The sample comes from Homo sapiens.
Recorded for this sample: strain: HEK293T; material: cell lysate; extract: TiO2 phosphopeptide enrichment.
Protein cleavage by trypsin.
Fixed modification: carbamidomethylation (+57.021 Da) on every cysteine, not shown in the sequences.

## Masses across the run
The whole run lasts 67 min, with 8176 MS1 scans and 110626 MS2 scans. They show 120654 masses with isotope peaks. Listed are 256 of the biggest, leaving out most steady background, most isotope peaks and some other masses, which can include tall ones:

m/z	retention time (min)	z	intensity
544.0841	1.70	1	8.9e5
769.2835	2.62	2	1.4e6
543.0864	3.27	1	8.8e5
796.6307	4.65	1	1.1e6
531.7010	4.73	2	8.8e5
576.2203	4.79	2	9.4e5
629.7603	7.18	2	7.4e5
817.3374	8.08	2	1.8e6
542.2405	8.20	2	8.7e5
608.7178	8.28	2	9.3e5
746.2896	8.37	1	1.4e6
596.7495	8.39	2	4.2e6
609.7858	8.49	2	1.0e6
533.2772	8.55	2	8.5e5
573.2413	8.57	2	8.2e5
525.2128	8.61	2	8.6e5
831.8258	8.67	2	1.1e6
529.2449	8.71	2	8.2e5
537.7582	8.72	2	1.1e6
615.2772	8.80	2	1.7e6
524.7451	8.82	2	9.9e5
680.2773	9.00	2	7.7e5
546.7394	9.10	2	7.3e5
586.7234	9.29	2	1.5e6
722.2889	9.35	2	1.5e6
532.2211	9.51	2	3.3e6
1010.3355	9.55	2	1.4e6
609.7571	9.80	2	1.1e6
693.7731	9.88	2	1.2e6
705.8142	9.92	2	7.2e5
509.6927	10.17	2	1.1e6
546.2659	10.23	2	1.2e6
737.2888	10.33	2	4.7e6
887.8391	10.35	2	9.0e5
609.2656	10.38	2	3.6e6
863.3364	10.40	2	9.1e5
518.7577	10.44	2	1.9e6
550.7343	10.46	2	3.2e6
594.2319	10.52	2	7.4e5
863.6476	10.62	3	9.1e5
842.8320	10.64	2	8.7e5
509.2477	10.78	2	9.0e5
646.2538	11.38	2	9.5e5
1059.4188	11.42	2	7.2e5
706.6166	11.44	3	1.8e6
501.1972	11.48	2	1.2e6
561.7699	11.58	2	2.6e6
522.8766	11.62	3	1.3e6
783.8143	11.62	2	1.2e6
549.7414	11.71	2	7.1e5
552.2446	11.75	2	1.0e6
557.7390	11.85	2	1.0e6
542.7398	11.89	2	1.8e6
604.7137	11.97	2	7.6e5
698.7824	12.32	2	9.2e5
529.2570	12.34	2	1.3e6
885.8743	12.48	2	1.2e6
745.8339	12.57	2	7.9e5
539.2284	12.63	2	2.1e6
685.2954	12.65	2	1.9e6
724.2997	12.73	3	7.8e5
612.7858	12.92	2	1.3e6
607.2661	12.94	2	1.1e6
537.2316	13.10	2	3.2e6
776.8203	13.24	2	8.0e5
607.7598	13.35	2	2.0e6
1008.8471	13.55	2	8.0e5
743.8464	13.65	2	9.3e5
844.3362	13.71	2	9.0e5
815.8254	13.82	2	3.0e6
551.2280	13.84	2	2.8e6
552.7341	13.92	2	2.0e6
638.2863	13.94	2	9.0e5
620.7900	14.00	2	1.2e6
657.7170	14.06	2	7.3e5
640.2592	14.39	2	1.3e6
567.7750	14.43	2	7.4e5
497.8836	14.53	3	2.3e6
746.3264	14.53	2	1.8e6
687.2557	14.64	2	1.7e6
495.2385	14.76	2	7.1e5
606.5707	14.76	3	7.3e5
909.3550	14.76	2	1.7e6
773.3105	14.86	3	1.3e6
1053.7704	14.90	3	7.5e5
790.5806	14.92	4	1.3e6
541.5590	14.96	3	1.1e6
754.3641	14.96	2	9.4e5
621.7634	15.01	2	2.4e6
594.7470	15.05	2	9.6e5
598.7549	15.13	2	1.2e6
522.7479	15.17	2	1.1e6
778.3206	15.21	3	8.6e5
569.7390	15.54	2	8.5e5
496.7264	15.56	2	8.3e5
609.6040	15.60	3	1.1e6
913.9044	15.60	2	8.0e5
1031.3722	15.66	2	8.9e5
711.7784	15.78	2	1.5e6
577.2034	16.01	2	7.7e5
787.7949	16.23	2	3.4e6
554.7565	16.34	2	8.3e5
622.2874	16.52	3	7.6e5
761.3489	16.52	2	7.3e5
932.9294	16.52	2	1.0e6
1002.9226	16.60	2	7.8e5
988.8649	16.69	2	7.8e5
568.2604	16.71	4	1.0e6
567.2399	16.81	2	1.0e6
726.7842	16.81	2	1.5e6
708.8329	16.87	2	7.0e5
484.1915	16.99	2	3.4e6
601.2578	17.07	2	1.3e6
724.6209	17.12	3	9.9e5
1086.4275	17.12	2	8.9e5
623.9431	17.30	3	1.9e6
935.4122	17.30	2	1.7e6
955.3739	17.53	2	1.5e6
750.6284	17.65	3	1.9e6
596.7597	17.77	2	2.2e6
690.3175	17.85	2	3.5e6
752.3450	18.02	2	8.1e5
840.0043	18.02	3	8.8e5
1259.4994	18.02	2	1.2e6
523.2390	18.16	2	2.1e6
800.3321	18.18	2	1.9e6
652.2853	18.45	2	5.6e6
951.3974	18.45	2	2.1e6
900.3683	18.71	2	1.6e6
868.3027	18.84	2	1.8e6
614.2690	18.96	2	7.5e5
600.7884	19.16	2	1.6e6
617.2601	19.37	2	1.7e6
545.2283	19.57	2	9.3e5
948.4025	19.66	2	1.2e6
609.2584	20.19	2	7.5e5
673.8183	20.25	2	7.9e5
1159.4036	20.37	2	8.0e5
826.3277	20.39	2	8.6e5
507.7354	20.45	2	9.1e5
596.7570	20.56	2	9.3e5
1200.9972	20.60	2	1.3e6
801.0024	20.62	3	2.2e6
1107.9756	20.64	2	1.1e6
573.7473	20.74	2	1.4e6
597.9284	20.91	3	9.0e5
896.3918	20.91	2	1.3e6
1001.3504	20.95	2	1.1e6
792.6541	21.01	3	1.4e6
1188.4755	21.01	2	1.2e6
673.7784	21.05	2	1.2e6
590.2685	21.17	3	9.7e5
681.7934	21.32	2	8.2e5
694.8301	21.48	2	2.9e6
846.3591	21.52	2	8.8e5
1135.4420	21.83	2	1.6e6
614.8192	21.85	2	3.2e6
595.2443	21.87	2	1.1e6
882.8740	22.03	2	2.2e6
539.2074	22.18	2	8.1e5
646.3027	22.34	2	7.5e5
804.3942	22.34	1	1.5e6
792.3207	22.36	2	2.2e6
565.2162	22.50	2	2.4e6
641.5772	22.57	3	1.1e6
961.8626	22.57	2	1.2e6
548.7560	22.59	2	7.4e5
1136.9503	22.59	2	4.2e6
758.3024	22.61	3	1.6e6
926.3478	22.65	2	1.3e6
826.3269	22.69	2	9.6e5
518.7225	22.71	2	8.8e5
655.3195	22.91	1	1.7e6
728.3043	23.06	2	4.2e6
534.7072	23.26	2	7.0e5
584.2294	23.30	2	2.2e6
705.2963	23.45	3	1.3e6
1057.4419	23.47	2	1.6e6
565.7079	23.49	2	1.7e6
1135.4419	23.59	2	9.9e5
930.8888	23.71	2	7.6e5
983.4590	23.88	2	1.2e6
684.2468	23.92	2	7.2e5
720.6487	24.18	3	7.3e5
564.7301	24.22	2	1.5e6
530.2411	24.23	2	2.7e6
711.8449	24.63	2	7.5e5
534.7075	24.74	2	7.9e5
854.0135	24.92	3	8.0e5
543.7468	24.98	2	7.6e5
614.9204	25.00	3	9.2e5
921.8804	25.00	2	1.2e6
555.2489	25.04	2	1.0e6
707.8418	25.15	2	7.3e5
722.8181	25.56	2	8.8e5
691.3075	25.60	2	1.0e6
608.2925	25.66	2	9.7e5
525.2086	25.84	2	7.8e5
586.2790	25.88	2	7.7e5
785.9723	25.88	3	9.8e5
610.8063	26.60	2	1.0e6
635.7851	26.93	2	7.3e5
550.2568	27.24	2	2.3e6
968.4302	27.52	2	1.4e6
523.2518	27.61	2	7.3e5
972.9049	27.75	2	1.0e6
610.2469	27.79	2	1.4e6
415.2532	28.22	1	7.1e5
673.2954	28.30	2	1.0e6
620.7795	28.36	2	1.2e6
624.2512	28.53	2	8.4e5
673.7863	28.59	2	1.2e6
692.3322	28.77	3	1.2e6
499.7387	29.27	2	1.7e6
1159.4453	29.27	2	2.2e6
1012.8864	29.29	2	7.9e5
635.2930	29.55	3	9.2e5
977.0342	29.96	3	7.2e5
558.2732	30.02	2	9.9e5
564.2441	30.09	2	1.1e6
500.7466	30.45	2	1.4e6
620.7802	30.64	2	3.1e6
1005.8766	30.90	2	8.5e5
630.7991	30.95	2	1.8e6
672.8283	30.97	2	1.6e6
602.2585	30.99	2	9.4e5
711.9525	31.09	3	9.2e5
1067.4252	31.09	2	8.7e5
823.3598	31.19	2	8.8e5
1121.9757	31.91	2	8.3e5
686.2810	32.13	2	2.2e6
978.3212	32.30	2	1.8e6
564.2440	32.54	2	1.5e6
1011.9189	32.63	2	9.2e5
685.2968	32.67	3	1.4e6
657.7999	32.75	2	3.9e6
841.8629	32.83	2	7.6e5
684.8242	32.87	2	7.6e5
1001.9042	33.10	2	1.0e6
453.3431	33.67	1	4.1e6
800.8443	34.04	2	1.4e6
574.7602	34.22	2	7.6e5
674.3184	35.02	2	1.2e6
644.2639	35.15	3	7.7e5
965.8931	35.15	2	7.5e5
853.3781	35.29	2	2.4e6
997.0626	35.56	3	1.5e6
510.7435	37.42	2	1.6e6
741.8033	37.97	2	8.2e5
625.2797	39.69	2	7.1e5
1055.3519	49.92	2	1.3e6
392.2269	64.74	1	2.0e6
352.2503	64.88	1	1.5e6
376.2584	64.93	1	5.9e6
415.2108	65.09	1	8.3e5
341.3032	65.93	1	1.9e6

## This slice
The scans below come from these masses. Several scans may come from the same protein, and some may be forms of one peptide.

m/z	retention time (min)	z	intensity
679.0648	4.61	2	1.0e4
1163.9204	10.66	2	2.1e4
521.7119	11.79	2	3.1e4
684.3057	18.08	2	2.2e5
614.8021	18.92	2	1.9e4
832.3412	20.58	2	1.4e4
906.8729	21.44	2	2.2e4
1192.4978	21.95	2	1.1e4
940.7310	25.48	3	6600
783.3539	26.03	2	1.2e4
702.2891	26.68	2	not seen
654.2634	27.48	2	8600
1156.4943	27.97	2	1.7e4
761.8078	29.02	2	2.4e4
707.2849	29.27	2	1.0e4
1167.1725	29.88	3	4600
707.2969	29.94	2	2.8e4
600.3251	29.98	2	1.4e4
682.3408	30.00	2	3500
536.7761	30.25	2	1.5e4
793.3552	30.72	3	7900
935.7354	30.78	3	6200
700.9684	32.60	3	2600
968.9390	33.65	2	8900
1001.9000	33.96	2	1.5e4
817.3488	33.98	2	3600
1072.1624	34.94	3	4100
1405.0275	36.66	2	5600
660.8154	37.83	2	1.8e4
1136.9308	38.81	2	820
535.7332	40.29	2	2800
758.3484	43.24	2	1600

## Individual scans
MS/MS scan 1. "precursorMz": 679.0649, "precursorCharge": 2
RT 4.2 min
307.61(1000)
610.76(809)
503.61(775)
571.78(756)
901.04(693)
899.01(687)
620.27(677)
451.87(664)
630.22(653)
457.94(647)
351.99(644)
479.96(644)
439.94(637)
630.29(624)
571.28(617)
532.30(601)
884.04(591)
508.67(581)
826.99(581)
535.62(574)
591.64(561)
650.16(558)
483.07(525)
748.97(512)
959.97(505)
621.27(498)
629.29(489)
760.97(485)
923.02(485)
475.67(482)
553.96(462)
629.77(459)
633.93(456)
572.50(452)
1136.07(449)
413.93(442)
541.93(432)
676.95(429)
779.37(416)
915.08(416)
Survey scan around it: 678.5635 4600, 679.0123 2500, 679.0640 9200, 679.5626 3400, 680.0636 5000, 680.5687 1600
Assignments: none made
Suggested sequence: unknown

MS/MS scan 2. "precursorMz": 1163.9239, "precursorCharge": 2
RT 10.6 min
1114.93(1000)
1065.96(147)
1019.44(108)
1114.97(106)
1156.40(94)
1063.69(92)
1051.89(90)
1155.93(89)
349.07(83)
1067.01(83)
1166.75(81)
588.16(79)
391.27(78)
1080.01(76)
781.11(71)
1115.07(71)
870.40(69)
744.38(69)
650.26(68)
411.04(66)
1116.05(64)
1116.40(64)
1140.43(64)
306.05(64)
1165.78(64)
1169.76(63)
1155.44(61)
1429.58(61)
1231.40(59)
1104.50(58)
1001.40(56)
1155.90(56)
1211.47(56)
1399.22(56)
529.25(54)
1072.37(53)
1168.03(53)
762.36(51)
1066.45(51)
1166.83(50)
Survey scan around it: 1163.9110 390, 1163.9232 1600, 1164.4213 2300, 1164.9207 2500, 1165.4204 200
Assignments: {"b5": 529.25, "b9-H3PO4": 870.40, "precursor-H3PO4++": 1114.93, "y10": 1116.40, "b11": 1211.47, "y11": 1231.40}
Suggested sequence: KGDVEGSQS[Phospho]QDEGEGSGES[Phospho]ER
Confidence: 20%
Also possible: KGDVEGS[Phospho]QSQDEGEGSGES[Phospho]ER, 20%; KGDVEGSQS[Phospho]QDEGEGS[Phospho]GESER, 10%; KGDVEGS[Phospho]QSQDEGEGS[Phospho]GESER, 10%; something unlisted, 40%
Same sequence; the site is what is uncertain.

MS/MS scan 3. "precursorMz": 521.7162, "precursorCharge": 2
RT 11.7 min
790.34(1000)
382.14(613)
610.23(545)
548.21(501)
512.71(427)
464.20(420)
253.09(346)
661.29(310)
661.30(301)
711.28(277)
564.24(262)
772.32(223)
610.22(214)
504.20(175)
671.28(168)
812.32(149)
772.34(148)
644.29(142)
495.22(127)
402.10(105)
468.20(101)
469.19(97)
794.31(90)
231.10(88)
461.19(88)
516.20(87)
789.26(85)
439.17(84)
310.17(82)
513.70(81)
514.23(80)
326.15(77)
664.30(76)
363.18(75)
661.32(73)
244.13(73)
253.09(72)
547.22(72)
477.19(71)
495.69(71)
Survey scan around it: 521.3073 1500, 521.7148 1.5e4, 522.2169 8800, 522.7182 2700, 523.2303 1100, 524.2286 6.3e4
Assignments: {"b2": 253.09, "b3": 382.14, "y7++": 464.20, "b4": 495.22, "precursor-H2O++": 512.71, "y4": 548.21, "b5-H2O": 564.24, "y5": 661.29, "y6-H2O": 772.32, "y6": 790.34}
Suggested sequence: DHEISY[Phospho]AK
Confidence: 99%

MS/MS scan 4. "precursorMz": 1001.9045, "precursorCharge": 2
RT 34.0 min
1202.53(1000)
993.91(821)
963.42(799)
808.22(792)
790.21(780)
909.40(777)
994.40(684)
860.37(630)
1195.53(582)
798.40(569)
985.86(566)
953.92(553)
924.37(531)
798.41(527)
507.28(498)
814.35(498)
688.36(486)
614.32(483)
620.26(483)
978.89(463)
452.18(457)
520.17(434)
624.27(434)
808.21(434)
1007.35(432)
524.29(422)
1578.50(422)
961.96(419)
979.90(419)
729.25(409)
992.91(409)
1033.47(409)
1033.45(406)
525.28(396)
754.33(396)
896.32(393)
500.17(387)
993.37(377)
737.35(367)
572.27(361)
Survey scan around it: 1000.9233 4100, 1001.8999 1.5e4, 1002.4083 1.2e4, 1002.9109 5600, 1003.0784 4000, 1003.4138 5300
Assignments: {"b4": 452.18, "b6": 624.27, "y16-H2O++": 924.37, "y7": 963.42, "precursor-H2O++": 992.91}
Suggested sequence: HAQDTAEGDDVTY[Phospho]MLEK
Confidence: 55%
Also possible: something unlisted, 45%

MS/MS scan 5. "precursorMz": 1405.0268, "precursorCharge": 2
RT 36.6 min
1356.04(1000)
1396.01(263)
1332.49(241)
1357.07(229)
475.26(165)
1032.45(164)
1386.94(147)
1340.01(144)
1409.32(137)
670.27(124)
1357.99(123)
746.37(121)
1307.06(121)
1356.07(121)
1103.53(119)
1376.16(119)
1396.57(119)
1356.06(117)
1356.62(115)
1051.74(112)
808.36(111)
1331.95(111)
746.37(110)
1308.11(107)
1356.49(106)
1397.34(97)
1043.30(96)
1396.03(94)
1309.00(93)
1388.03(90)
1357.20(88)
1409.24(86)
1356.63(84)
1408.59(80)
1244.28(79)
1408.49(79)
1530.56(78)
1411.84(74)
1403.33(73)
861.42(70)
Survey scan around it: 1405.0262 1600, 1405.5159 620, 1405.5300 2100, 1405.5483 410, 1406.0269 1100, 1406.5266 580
Assignments: {"y4": 475.26, "y6": 746.37, "b7": 808.36, "y9": 1103.53, "b21++": 1331.95, "precursor-H3PO4++": 1356.04, "precursor-H2O++": 1396.03}
Suggested sequence: NTFTAWSDEES[Phospho]DY[Phospho]EIDDRDVNK
Confidence: 40%
Also possible: something unlisted, 60%

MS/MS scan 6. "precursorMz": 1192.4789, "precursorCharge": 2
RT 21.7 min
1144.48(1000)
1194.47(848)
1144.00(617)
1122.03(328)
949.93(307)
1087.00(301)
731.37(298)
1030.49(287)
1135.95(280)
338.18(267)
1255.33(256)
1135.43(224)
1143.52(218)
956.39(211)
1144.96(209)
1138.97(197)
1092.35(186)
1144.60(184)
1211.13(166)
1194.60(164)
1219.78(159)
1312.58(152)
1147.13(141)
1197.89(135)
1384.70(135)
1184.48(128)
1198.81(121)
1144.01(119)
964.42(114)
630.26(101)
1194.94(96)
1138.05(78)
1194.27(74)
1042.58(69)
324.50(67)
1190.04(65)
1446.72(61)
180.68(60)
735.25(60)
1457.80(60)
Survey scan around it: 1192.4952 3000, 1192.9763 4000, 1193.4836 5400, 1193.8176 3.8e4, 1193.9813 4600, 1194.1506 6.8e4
Assignments: none made
Suggested sequence: not identified

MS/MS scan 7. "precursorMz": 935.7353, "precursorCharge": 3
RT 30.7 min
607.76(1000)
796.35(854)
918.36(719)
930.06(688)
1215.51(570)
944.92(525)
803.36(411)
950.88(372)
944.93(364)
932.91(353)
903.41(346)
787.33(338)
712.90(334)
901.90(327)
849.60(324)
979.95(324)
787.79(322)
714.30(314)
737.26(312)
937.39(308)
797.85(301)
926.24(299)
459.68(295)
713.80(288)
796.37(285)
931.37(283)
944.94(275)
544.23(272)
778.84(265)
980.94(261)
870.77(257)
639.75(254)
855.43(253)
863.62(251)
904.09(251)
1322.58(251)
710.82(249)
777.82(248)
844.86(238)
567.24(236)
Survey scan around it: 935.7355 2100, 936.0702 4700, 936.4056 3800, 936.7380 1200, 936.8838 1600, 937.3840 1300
Assignments: {"b7++": 459.68, "b10++": 607.76, "b12++": 713.80, "b12++ isotope": 714.30, "b14++": 777.82, "y14-H2O++": 787.33, "y14++": 796.35, "b7": 918.36, "precursor-NH3+++": 930.06, "y18++": 979.95, "y11": 1322.58}
Suggested sequence: RRS[Phospho]S[Phospho]TVAPAQPDGAESEWTDVETR
Confidence: 40%
Also possible: RRSS[Phospho]T[Phospho]VAPAQPDGAESEWTDVETR, 25%; RRS[Phospho]ST[Phospho]VAPAQPDGAESEWTDVETR, 25%
Same sequence; the site is what is uncertain.

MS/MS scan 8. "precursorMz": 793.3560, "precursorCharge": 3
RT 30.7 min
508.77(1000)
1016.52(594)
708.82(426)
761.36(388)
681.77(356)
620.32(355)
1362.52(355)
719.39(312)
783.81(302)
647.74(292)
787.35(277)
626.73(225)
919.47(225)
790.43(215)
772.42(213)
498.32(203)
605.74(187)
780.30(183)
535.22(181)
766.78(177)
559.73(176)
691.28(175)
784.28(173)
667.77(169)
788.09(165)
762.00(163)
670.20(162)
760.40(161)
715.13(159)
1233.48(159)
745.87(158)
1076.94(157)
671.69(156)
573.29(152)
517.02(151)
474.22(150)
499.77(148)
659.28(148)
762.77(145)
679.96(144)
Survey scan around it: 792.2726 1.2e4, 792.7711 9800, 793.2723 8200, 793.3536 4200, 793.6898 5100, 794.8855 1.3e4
Assignments: {"internal-EESK": 474.22, "y9-H2O++": 499.77, "y9++": 508.77, "b8++": 559.73, "y10++": 573.29, "y5": 620.32, "b10++": 681.77, "y6": 719.39, "b6": 760.40, "y7-H2O": 772.42, "precursor-H2O+++": 787.35, "y7": 790.43, "y8": 919.47, "y9": 1016.52, "b9": 1233.48, "b10": 1362.52}
Suggested sequence: LLDRFDY[Phospho]DDEPEAVEESKK
Confidence: 90%

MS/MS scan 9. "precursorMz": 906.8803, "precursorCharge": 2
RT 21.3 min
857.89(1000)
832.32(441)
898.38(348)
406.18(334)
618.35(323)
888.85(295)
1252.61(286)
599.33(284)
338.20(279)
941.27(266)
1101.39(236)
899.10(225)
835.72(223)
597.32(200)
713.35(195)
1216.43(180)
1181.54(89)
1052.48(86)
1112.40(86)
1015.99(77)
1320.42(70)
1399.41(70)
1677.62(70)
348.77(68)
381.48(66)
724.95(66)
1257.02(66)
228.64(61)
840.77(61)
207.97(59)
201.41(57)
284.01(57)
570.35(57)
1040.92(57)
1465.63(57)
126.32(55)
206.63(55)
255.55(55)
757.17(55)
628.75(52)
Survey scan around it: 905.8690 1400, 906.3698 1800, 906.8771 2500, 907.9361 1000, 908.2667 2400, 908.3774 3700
Assignments: none made
Suggested sequence: unknown

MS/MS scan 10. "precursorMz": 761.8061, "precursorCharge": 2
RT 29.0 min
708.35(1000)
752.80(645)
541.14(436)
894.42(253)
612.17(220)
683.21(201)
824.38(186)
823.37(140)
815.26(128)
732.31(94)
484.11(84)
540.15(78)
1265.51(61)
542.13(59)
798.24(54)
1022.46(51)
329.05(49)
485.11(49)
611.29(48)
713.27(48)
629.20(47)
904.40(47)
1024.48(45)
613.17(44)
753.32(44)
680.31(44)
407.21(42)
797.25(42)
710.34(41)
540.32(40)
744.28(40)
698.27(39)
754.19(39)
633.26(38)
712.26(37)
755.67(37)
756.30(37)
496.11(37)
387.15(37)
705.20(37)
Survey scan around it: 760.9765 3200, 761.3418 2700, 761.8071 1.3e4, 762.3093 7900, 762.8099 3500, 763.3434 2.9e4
Assignments: {"y3": 407.21, "b3-NH3": 484.11, "b4-H2O": 540.15, "b4-NH3": 541.14, "y5": 611.29, "b5-NH3": 612.17, "b5": 629.20, "y11++": 633.26, "b6-NH3": 683.21, "y6": 708.35, "precursor-H2O++": 752.80, "b7-H2O": 797.25, "b7-NH3": 798.24, "b7": 815.26, "y7": 823.37, "y8": 894.42, "y10": 1022.46, "y11": 1265.51}
Suggested sequence: QEY[Phospho]GAADPGFTMR
Confidence: 99%

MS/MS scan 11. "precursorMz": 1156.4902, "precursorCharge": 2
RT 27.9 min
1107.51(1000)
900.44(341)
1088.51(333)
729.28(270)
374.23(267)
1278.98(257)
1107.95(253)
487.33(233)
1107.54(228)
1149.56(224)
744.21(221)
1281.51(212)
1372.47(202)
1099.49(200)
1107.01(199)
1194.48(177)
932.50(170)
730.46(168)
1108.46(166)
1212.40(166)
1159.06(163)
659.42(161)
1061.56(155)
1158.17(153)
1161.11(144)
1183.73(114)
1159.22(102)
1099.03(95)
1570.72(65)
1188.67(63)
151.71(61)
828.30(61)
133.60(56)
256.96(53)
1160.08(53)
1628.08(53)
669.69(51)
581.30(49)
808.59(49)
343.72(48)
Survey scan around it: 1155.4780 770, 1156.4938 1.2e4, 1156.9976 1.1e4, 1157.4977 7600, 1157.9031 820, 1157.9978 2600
Assignments: {"y4": 487.33, "y6": 659.42, "b7": 729.28, "y7": 730.46, "y9": 932.50, "y10": 1061.56, "precursor-H3PO4++": 1107.51}
Suggested sequence: T[Phospho]GSTSSKEDDYESDAATIVQK
Confidence: 30%
Also possible: TGSTSSKEDDY[Phospho]ESDAATIVQK, 15%; TGSTSS[Phospho]KEDDYESDAATIVQK, 15%; TGSTS[Phospho]SKEDDYESDAATIVQK, 10%; something unlisted, 30%
Same sequence; the site is what is uncertain.

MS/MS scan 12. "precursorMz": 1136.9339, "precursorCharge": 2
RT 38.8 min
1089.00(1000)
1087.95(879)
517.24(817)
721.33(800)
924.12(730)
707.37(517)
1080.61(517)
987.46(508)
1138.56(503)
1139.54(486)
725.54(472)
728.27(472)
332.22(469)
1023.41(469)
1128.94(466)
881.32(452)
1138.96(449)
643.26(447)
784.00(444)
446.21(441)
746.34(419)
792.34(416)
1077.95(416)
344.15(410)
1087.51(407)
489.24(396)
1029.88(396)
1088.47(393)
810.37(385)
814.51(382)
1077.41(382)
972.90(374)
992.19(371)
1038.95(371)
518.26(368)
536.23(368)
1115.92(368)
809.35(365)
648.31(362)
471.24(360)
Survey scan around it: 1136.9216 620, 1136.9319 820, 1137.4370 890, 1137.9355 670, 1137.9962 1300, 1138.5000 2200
Assignments: {"b4-H2O": 446.21, "b5-H2O": 517.24, "y4": 518.26, "b6": 721.33, "y6-H2O": 792.34, "y6": 810.37, "precursor-H3PO4++": 1087.95}
Suggested sequence: NTFTAWSDEES[Phospho]DYEIDDR
Confidence: 50%
Also possible: NTFTAWS[Phospho]DEESDYEIDDR, 10%; something unlisted, 40%
Same sequence; the site is what is uncertain.

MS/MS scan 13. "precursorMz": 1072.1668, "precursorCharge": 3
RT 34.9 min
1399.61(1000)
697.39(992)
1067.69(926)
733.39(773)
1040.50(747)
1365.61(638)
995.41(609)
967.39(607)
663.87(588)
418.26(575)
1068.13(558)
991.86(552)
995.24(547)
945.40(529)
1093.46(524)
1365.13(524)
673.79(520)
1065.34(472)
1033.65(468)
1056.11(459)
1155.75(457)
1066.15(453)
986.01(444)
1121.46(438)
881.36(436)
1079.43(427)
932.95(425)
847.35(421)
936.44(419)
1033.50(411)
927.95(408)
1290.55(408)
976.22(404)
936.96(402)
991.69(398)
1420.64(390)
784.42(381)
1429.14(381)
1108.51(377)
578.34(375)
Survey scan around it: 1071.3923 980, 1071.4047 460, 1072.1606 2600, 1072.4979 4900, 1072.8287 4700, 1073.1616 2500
Assignments: {"y4": 418.26, "b7": 697.39, "b8": 784.42, "precursor-H2O+++": 1066.15}
Suggested sequence: TVASQPISTQTLVEGENDEQSS[Phospho]TDQASAIK
Confidence: 35%
Also possible: TVASQPISTQTLVEGENDEQS[Phospho]STDQASAIK, 15%; TVASQPISTQTLVEGENDEQSST[Phospho]DQASAIK, 10%; something unlisted, 40%
Same sequence; the site is what is uncertain.

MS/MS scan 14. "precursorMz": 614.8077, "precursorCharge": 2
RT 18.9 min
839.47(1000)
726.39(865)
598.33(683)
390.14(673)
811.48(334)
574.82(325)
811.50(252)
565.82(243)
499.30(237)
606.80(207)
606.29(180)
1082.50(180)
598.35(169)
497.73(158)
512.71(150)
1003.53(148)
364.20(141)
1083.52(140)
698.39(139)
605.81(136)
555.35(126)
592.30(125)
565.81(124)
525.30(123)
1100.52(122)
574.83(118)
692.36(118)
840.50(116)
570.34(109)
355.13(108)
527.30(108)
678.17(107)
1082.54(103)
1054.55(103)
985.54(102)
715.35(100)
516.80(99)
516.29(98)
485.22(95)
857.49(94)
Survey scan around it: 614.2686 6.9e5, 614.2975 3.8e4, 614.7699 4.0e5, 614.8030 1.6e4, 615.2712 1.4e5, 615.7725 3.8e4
Assignments: {"y2": 390.14, "a4": 499.30, "b4": 527.30, "precursor-H3PO4++": 565.82, "b5": 598.33, "precursor-H2O++": 605.81, "precursor-NH3++": 606.29, "precursor-NH3++ isotope": 606.80, "a6": 698.39, "b6": 726.39, "a7": 811.48, "b7": 839.47, "b8": 1082.50}
Suggested sequence: RLQEAQLY[Phospho]K
Confidence: 99%

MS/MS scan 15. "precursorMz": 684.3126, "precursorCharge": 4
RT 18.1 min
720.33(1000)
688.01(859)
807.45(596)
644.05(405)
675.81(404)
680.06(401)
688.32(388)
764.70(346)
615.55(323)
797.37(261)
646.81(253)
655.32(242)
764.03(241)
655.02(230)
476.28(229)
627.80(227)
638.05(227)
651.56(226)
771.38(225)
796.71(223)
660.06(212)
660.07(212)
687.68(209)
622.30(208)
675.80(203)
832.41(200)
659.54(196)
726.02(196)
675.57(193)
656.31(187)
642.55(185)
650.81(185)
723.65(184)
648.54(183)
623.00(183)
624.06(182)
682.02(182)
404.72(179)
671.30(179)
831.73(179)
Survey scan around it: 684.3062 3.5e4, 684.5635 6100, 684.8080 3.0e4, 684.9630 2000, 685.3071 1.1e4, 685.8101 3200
Assignments: {"y4": 476.28, "precursor-NH3++++": 680.06, "y19+++": 720.33, "y14++": 771.38, "y21+++": 796.71, "y7": 807.45}
Suggested sequence: GSTTNDPPKQS[Phospho]PGSTS[Phospho]PKPPHTLSR
Confidence: 30%
Also possible: GSTTNDPPKQS[Phospho]PGS[Phospho]TSPKPPHTLSR, 5%; GS[Phospho]TTNDPPKQSPGSTS[Phospho]PKPPHTLSR, 5%; something unlisted, 60%
Same sequence; the site is what is uncertain.

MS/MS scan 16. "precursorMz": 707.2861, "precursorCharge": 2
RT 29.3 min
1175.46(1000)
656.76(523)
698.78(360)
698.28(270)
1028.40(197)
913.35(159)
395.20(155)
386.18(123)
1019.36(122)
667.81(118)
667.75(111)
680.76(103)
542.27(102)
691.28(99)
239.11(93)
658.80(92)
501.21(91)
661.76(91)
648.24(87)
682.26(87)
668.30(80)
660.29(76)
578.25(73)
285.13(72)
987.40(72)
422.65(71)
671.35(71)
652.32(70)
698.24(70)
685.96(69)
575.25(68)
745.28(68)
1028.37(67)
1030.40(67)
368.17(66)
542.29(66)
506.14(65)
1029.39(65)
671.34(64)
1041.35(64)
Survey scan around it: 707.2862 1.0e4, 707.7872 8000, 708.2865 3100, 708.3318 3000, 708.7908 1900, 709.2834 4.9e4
Assignments: {"b2": 239.11, "internal-HF": 285.13, "b3-H2O": 368.17, "b3": 386.18, "y3": 395.20, "b4": 501.21, "y4": 542.27, "y9-NH3++": 648.24, "y9++": 656.76, "precursor-H2O++": 698.28, "precursor-NH3++": 698.78, "y6": 913.35, "b7": 1019.36, "y7": 1028.40, "y8": 1175.46}
Suggested sequence: THFDY[Phospho]QFGYR
Confidence: 99%

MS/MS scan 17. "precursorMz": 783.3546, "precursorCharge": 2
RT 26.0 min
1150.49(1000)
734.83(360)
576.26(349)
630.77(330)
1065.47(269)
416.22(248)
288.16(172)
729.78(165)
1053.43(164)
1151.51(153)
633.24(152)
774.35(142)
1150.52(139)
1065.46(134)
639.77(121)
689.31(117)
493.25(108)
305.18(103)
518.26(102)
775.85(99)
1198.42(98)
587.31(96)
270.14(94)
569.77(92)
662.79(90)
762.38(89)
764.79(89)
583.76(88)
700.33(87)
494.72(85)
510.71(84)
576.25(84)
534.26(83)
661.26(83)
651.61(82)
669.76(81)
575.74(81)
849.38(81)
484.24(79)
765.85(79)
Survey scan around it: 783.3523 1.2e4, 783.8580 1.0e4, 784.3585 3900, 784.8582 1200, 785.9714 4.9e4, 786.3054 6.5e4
Assignments: {"b3": 288.16, "b4": 416.22, "internal-PTFTA": 518.26, "y9++": 575.74, "y9++ isotope": 576.25, "y10-H2O++": 630.77, "y4": 633.24, "y10++": 639.77, "y11++": 689.31, "precursor-H2O++": 774.35, "y8": 1053.43, "y9": 1150.49}
Suggested sequence: TSVQPTFTASQY[Phospho]R
Confidence: 90%

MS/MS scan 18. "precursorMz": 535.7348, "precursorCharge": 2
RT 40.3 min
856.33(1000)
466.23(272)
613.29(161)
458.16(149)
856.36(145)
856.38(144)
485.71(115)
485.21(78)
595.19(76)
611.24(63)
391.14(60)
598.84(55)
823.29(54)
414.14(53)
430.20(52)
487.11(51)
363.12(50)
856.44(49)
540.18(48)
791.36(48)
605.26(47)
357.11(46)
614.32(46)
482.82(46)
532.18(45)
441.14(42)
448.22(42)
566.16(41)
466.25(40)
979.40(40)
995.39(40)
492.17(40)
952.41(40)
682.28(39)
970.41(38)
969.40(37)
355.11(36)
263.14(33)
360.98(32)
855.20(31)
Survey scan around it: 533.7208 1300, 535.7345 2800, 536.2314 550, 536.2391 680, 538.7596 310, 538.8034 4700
Assignments: {"y4-H2O": 448.22, "b3": 458.16, "y4": 466.23, "y7++": 485.21, "internal-Y[Phospho]FFG": 595.19, "y5": 613.29, "y6": 856.33, "y7": 969.40, "y7 isotope": 970.41}
Suggested sequence: TIY[Phospho]FFGDK
Confidence: 99%

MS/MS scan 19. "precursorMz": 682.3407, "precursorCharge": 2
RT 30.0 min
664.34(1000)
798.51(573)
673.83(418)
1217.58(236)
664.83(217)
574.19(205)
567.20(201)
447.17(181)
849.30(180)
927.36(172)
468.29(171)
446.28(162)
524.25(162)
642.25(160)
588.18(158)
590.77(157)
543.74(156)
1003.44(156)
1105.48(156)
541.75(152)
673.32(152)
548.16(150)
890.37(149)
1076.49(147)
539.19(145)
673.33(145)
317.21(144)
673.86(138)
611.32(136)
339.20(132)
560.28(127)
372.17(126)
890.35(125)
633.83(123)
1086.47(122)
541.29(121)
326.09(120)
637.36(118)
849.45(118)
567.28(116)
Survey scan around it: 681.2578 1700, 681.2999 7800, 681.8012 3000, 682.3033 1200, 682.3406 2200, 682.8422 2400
Assignments: {"y8++": 468.29, "b9-H2O++": 543.74, "b4-H2O": 548.16, "precursor-H2O++": 673.33, "precursor-NH3++": 673.83, "y7": 798.51, "b8": 1003.44, "b9-H2O": 1086.47, "b10": 1217.58}
Suggested sequence: Y[Phospho]GQHPNIITLK
Confidence: 99%

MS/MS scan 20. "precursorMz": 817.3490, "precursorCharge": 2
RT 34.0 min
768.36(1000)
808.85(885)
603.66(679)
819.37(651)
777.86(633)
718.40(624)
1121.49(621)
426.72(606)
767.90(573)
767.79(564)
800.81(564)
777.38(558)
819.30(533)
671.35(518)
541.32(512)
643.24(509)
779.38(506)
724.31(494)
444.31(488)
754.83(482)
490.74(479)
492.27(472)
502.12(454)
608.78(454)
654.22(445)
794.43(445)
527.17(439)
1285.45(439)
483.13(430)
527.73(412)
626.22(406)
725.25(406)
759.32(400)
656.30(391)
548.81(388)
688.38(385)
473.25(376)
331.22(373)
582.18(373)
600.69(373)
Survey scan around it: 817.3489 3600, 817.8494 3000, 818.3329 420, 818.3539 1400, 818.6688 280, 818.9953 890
Assignments: {"y2": 331.22, "y3": 444.31, "y7++": 490.74, "y4-H2O": 541.32, "b5": 654.22, "y5-NH3": 671.35, "y5": 688.38, "precursor-H3PO4++": 768.36, "precursor-NH3++": 808.85}
Suggested sequence: [Gln->pyro-Glu]-QGIY[Phospho]EEYEDIRR
Confidence: 85%
Also possible: [Gln->pyro-Glu]-QGIYEEY[Phospho]EDIRR, 5%
Same sequence; the site is what is uncertain.

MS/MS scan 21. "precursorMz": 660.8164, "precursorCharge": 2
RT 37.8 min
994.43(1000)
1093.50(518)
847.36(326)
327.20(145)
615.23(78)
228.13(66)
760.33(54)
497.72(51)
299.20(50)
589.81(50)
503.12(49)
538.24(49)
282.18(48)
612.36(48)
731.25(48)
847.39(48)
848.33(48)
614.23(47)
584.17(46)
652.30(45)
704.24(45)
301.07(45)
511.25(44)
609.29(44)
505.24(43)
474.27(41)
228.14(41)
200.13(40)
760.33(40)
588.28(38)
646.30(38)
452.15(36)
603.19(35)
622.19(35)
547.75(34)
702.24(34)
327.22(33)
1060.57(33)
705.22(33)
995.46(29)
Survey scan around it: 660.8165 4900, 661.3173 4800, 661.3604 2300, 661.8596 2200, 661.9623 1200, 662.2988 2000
Assignments: {"b2": 228.13, "a3": 299.20, "b3": 327.20, "b4": 474.27, "y8++": 497.72, "internal-SDGY[Phospho]": 503.12, "y9-H2O++": 538.24, "y4": 588.28, "precursor-NH3++": 652.30, "y6": 760.33, "y7": 847.36, "y8": 994.43, "y9": 1093.50}
Suggested sequence: NLVFSDGY[Phospho]VVK
Confidence: 99%

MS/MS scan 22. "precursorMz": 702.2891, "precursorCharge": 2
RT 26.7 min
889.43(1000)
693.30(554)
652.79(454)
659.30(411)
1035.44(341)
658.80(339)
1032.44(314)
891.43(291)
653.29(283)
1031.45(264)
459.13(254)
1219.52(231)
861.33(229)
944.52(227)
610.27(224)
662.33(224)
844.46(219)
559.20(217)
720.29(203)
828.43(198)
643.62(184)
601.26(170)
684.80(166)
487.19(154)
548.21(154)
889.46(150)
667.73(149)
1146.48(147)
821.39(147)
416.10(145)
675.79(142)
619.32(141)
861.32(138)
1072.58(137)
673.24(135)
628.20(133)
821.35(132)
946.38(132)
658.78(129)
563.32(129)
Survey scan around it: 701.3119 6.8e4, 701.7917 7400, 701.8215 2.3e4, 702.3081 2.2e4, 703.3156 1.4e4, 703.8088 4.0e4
Assignments: {"precursor-H3PO4++": 653.29, "y7": 889.43}
Suggested sequence: Y[Phospho]GDVPCLDQTR
Confidence: 60%
Also possible: something unlisted, 40%

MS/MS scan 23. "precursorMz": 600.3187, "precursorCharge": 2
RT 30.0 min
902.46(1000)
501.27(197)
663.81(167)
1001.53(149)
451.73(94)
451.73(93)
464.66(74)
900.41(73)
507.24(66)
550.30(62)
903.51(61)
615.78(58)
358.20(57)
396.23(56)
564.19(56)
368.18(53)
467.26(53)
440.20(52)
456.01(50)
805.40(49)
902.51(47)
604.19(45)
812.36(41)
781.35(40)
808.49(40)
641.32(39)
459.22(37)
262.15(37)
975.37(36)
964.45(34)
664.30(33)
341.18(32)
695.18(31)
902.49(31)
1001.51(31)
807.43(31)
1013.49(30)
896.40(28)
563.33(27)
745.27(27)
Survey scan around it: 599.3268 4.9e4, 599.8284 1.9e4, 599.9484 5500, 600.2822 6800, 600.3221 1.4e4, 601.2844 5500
Assignments: {"y2": 262.15, "y8++": 451.73, "y9++": 501.27, "internal-PSDIDI": 641.32, "y7": 805.40, "y8": 902.46, "y9": 1001.53}
Suggested sequence: TPVPSDIDISR
Confidence: 90%

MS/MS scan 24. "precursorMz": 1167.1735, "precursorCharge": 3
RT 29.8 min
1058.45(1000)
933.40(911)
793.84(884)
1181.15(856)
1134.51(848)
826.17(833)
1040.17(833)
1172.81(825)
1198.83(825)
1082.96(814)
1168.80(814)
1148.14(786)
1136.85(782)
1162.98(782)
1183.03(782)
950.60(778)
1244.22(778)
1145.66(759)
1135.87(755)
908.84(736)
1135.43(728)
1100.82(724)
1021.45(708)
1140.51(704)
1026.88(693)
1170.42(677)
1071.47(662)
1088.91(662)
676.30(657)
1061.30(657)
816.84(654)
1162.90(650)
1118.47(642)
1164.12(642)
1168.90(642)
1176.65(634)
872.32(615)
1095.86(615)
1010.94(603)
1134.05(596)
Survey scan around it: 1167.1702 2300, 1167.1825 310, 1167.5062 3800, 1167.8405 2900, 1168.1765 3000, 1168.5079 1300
Assignments: none made
Suggested sequence: no confident match

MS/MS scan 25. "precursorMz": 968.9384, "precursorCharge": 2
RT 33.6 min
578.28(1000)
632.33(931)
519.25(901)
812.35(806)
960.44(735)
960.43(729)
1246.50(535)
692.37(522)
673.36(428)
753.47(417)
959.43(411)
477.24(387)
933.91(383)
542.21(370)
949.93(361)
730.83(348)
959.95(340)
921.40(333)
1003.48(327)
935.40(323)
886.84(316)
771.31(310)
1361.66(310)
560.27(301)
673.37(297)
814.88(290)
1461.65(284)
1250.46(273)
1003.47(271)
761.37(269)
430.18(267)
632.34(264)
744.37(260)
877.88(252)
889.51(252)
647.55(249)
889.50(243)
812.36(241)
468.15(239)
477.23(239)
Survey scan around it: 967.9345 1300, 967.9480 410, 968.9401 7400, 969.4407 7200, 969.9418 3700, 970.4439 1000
Assignments: {"b4": 477.23, "y4": 519.25, "b5-H2O": 560.27, "b5": 578.28, "y5": 632.34, "b6-H2O": 673.36, "y11++": 730.83, "y6-NH3": 744.37, "y6": 761.37, "y12++": 812.35, "precursor-NH3++": 960.43, "y8": 1003.48, "y9": 1246.50}
Suggested sequence: ALEYTIY[Phospho]NQELNETR
Confidence: 99%

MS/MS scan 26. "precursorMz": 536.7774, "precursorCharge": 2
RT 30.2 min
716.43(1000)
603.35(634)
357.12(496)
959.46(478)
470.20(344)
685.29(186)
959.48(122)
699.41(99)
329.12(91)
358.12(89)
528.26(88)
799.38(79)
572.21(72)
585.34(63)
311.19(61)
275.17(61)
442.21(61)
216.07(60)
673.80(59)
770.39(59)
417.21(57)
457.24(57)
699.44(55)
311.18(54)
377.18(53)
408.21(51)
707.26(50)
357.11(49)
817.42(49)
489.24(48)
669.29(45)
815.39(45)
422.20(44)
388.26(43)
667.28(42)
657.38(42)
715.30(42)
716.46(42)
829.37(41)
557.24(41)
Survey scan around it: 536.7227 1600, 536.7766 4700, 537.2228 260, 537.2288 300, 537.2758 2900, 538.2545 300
Assignments: {"y2": 275.17, "a2": 329.12, "b2": 357.12, "y3": 388.26, "a3": 442.21, "b3": 470.20, "precursor-NH3++": 528.26, "b4": 557.24, "y5-H2O": 585.34, "y5": 603.35, "b5-H2O": 667.28, "b5": 685.29, "y6-NH3": 699.41, "y6": 716.43, "y7": 959.46}
Suggested sequence: LY[Phospho]ISQLQK
Confidence: 99%

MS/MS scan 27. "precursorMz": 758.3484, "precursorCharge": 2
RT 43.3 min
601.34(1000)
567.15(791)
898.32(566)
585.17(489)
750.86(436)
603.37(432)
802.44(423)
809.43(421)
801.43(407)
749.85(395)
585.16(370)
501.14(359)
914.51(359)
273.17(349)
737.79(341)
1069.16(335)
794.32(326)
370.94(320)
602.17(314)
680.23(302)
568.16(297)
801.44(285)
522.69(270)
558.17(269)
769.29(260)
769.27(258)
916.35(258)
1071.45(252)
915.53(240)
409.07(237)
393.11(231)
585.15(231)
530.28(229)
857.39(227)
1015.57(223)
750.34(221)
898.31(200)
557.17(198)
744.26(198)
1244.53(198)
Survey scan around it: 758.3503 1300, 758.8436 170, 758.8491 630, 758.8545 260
Assignments: {"b3": 501.14, "b4-NH3": 585.16, "y5": 601.34, "b6-NH3": 769.27, "y7": 801.43, "b7-NH3": 898.32, "y8": 914.51, "y9": 1015.57, "b10": 1244.53}
Suggested sequence: QY[Phospho]ETLAEMVVPR
Confidence: 90%

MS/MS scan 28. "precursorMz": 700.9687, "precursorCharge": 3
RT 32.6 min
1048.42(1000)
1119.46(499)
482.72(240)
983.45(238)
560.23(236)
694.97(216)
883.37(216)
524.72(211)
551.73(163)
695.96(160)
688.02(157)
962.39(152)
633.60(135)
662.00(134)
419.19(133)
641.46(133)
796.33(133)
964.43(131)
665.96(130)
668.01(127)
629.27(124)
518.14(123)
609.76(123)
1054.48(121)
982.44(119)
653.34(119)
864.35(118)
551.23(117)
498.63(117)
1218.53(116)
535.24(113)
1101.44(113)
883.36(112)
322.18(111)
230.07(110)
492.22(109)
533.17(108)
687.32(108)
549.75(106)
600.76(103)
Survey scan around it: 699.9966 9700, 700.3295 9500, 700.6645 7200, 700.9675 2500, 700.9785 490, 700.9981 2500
Assignments: {"b9-H2O++": 482.72, "y8++": 524.72, "y9-H2O++": 551.23, "y9++": 560.23, "y10-H2O++": 600.76, "y10++": 609.76, "precursor-H2O+++": 694.97, "b8": 883.37, "b9-H2O": 964.43, "b9": 982.44, "y8": 1048.42, "y9-H2O": 1101.44, "y9": 1119.46, "y10": 1218.53}
Suggested sequence: SPHISNCSVASDY[Phospho]LDLDK
Confidence: 60%
Also possible: something unlisted, 40%

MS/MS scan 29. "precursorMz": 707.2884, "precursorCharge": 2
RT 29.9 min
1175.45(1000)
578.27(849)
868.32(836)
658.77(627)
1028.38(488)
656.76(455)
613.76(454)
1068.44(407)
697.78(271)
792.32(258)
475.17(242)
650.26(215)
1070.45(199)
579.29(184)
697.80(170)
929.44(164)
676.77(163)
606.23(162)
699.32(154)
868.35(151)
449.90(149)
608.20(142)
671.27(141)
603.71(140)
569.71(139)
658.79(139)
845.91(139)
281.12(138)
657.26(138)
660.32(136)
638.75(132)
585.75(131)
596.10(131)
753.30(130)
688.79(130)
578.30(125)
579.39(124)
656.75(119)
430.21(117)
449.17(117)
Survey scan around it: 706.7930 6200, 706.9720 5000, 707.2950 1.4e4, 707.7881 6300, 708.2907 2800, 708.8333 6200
Same precursor as scan 16. A modification may sit on another residue here, which would move the fragments between the two sites. Recurring here: scan 16's y7, y8 and y9++.
Assignments: {"y3": 475.17, "y9++": 656.76, "b6": 792.32, "y7": 1028.38, "y8": 1175.45}
Suggested sequence: THFDYQFGY[Phospho]R
Confidence: 95%
Also possible: THFDY[Phospho]QFGYR, 5%
Same sequence; the site is what is uncertain.

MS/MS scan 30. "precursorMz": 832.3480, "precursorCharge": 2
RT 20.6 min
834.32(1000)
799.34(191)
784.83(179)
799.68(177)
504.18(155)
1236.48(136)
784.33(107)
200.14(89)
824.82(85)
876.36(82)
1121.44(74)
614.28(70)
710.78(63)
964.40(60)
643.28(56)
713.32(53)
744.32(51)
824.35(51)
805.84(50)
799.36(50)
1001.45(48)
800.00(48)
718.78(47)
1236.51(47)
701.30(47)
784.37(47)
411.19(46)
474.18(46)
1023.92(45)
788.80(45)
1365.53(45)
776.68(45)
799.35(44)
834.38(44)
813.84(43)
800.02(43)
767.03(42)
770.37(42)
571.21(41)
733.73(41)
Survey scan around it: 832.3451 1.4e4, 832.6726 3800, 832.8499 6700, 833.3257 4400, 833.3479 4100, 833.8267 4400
Assignments: {"a2": 200.14, "b4-NH3": 411.19, "y4": 504.18, "b6": 614.28, "b7": 701.30, "y14++": 718.78, "y8": 876.36, "y11": 1121.44, "y12": 1236.48, "y13": 1365.53}
Suggested sequence: NLAEDASSTEAAGGY[Phospho]K
Confidence: 99%

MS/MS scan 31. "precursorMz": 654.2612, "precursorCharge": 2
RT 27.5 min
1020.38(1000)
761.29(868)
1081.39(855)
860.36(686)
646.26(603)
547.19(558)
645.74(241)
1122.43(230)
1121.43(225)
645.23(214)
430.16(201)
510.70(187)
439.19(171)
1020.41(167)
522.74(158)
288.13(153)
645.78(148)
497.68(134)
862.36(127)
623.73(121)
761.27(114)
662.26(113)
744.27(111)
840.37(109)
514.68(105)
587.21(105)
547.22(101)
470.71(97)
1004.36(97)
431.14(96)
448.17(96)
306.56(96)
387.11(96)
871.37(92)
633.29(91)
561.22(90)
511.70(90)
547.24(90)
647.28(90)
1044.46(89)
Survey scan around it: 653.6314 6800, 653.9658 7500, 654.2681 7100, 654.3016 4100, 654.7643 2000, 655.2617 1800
Assignments: {"b2": 288.13, "b3-H2O": 430.16, "b3": 448.17, "y7++": 510.70, "y3": 547.19, "b4": 547.24, "y8++": 561.22, "precursor-NH3++": 645.74, "y4": 646.26, "b5": 662.26, "y5-NH3": 744.27, "y5": 761.29, "y6": 860.36, "b7": 1004.36, "y7": 1020.38, "y8": 1121.43, "y8 isotope": 1122.43}
Suggested sequence: WTCVDVY[Phospho]ER
Confidence: 99%

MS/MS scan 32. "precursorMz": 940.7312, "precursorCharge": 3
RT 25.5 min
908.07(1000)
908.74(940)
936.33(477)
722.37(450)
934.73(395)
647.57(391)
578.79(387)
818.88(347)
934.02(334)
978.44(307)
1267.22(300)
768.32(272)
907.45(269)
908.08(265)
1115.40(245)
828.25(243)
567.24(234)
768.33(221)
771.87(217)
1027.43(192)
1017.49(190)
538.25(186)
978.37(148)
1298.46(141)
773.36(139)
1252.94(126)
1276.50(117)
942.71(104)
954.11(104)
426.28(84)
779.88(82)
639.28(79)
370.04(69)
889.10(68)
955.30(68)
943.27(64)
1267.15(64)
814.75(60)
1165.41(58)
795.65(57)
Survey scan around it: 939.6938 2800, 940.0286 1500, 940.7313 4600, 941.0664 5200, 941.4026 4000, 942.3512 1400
Assignments: {"b4": 538.25, "y10++": 578.79, "b5": 639.28, "y13++": 722.37, "b6": 768.33, "y14++": 779.88, "precursor-H3PO4+++": 908.07, "precursor-H2O+++": 934.73}
Suggested sequence: RLS[Phospho]TTEPS[Phospho]DDDTVSLHSQVSESNR
Confidence: 50%
Also possible: RLST[Phospho]TEPS[Phospho]DDDTVSLHSQVSESNR, 15%; RLSTT[Phospho]EPS[Phospho]DDDTVSLHSQVSESNR, 15%; something unlisted, 20%
Same sequence; the site is what is uncertain.

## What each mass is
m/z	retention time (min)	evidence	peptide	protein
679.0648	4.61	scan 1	no label	-
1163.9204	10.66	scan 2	KGDVEGSQS[Phospho]QDEGEGSGES[Phospho]ER (only a guess)	SMC3, if the peptide is right
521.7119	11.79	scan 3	DHEISY[Phospho]AK	UBR4
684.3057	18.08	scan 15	GSTTNDPPKQS[Phospho]PGSTS[Phospho]PKPPHTLSR (only a guess)	RRP8, if the peptide is right
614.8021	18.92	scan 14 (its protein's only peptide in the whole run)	RLQEAQLY[Phospho]K	TTC9C (rests on one peptide)
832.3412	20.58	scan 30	NLAEDASSTEAAGGY[Phospho]K	ARHGEF11
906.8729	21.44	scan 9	no label	-
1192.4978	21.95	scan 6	no label	-
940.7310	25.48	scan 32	RLS[Phospho]TTEPS[Phospho]DDDTVSLHSQVSESNR (site uncertain)	LRCH2
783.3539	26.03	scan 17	TSVQPTFTASQY[Phospho]R	UBR4
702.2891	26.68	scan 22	Y[Phospho]GDVPCLDQTR (uncertain)	PTPN9, if the peptide is right
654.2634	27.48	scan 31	WTCVDVY[Phospho]ER	TSC22D4
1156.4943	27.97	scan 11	T[Phospho]GSTSSKEDDYESDAATIVQK (only a guess)	UBR4, if the peptide is right
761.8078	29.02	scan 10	QEY[Phospho]GAADPGFTMR	LRCH2
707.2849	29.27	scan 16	THFDY[Phospho]QFGYR	LARP1
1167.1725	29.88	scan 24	no label	-
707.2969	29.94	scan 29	THFDYQFGY[Phospho]R (site uncertain)	LARP1
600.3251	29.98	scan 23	TPVPSDIDISR	MTHFD1
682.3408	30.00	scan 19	Y[Phospho]GQHPNIITLK	RPS6KA1 (or a close relative)
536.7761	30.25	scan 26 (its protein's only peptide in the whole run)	LY[Phospho]ISQLQK	BRMS1L (rests on one peptide)
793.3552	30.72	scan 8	LLDRFDY[Phospho]DDEPEAVEESKK	SCAF4
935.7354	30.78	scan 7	RRS[Phospho]S[Phospho]TVAPAQPDGAESEWTDVETR (site uncertain)	KIF23
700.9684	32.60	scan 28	SPHISNCSVASDY[Phospho]LDLDK (uncertain)	RAD51AP1, if the peptide is right
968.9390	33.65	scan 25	ALEYTIY[Phospho]NQELNETR	SMC3
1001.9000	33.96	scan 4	HAQDTAEGDDVTY[Phospho]MLEK (uncertain)	CTTNBP2NL, if the peptide is right
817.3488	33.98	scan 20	[Gln->pyro-Glu]-QGIY[Phospho]EEYEDIRR (site uncertain)	PTPN9
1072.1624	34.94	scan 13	TVASQPISTQTLVEGENDEQSS[Phospho]TDQASAIK (only a guess)	UBR4, if the peptide is right
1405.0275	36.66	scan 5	NTFTAWSDEES[Phospho]DY[Phospho]EIDDRDVNK (only a guess)	LARP1, if the peptide is right
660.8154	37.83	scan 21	NLVFSDGY[Phospho]VVK	RPS6KA1
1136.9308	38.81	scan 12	NTFTAWSDEES[Phospho]DYEIDDR (only a guess)	LARP1, if the peptide is right
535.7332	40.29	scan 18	TIY[Phospho]FFGDK	PMM2
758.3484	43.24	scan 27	QY[Phospho]ETLAEMVVPR	ATP6V1C1

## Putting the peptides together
- Scans 3 and 17: 2 peptides of E3 ubiquitin-protein ligase UBR4 (UBR4, Q5T4S7). These scans cover residues 1701-1708 and 3845-3857 of its 5183 residues. Scans 11 and 13 may belong here too.
- Scans 10 and 32: 2 peptides of Leucine-rich repeat and calponin homology domain-containing protein 2 (LRCH2, Q5VUJ6). These scans cover residues 357-380 and 624-636 of its 765 residues.
- Scans 19 and 21: 2 peptides of Ribosomal protein S6 kinase alpha-1 (RPS6KA1, Q15418). These scans cover residues 411-421 and 466-476 of its 735 residues. 1 of the peptides could also come from a close relative.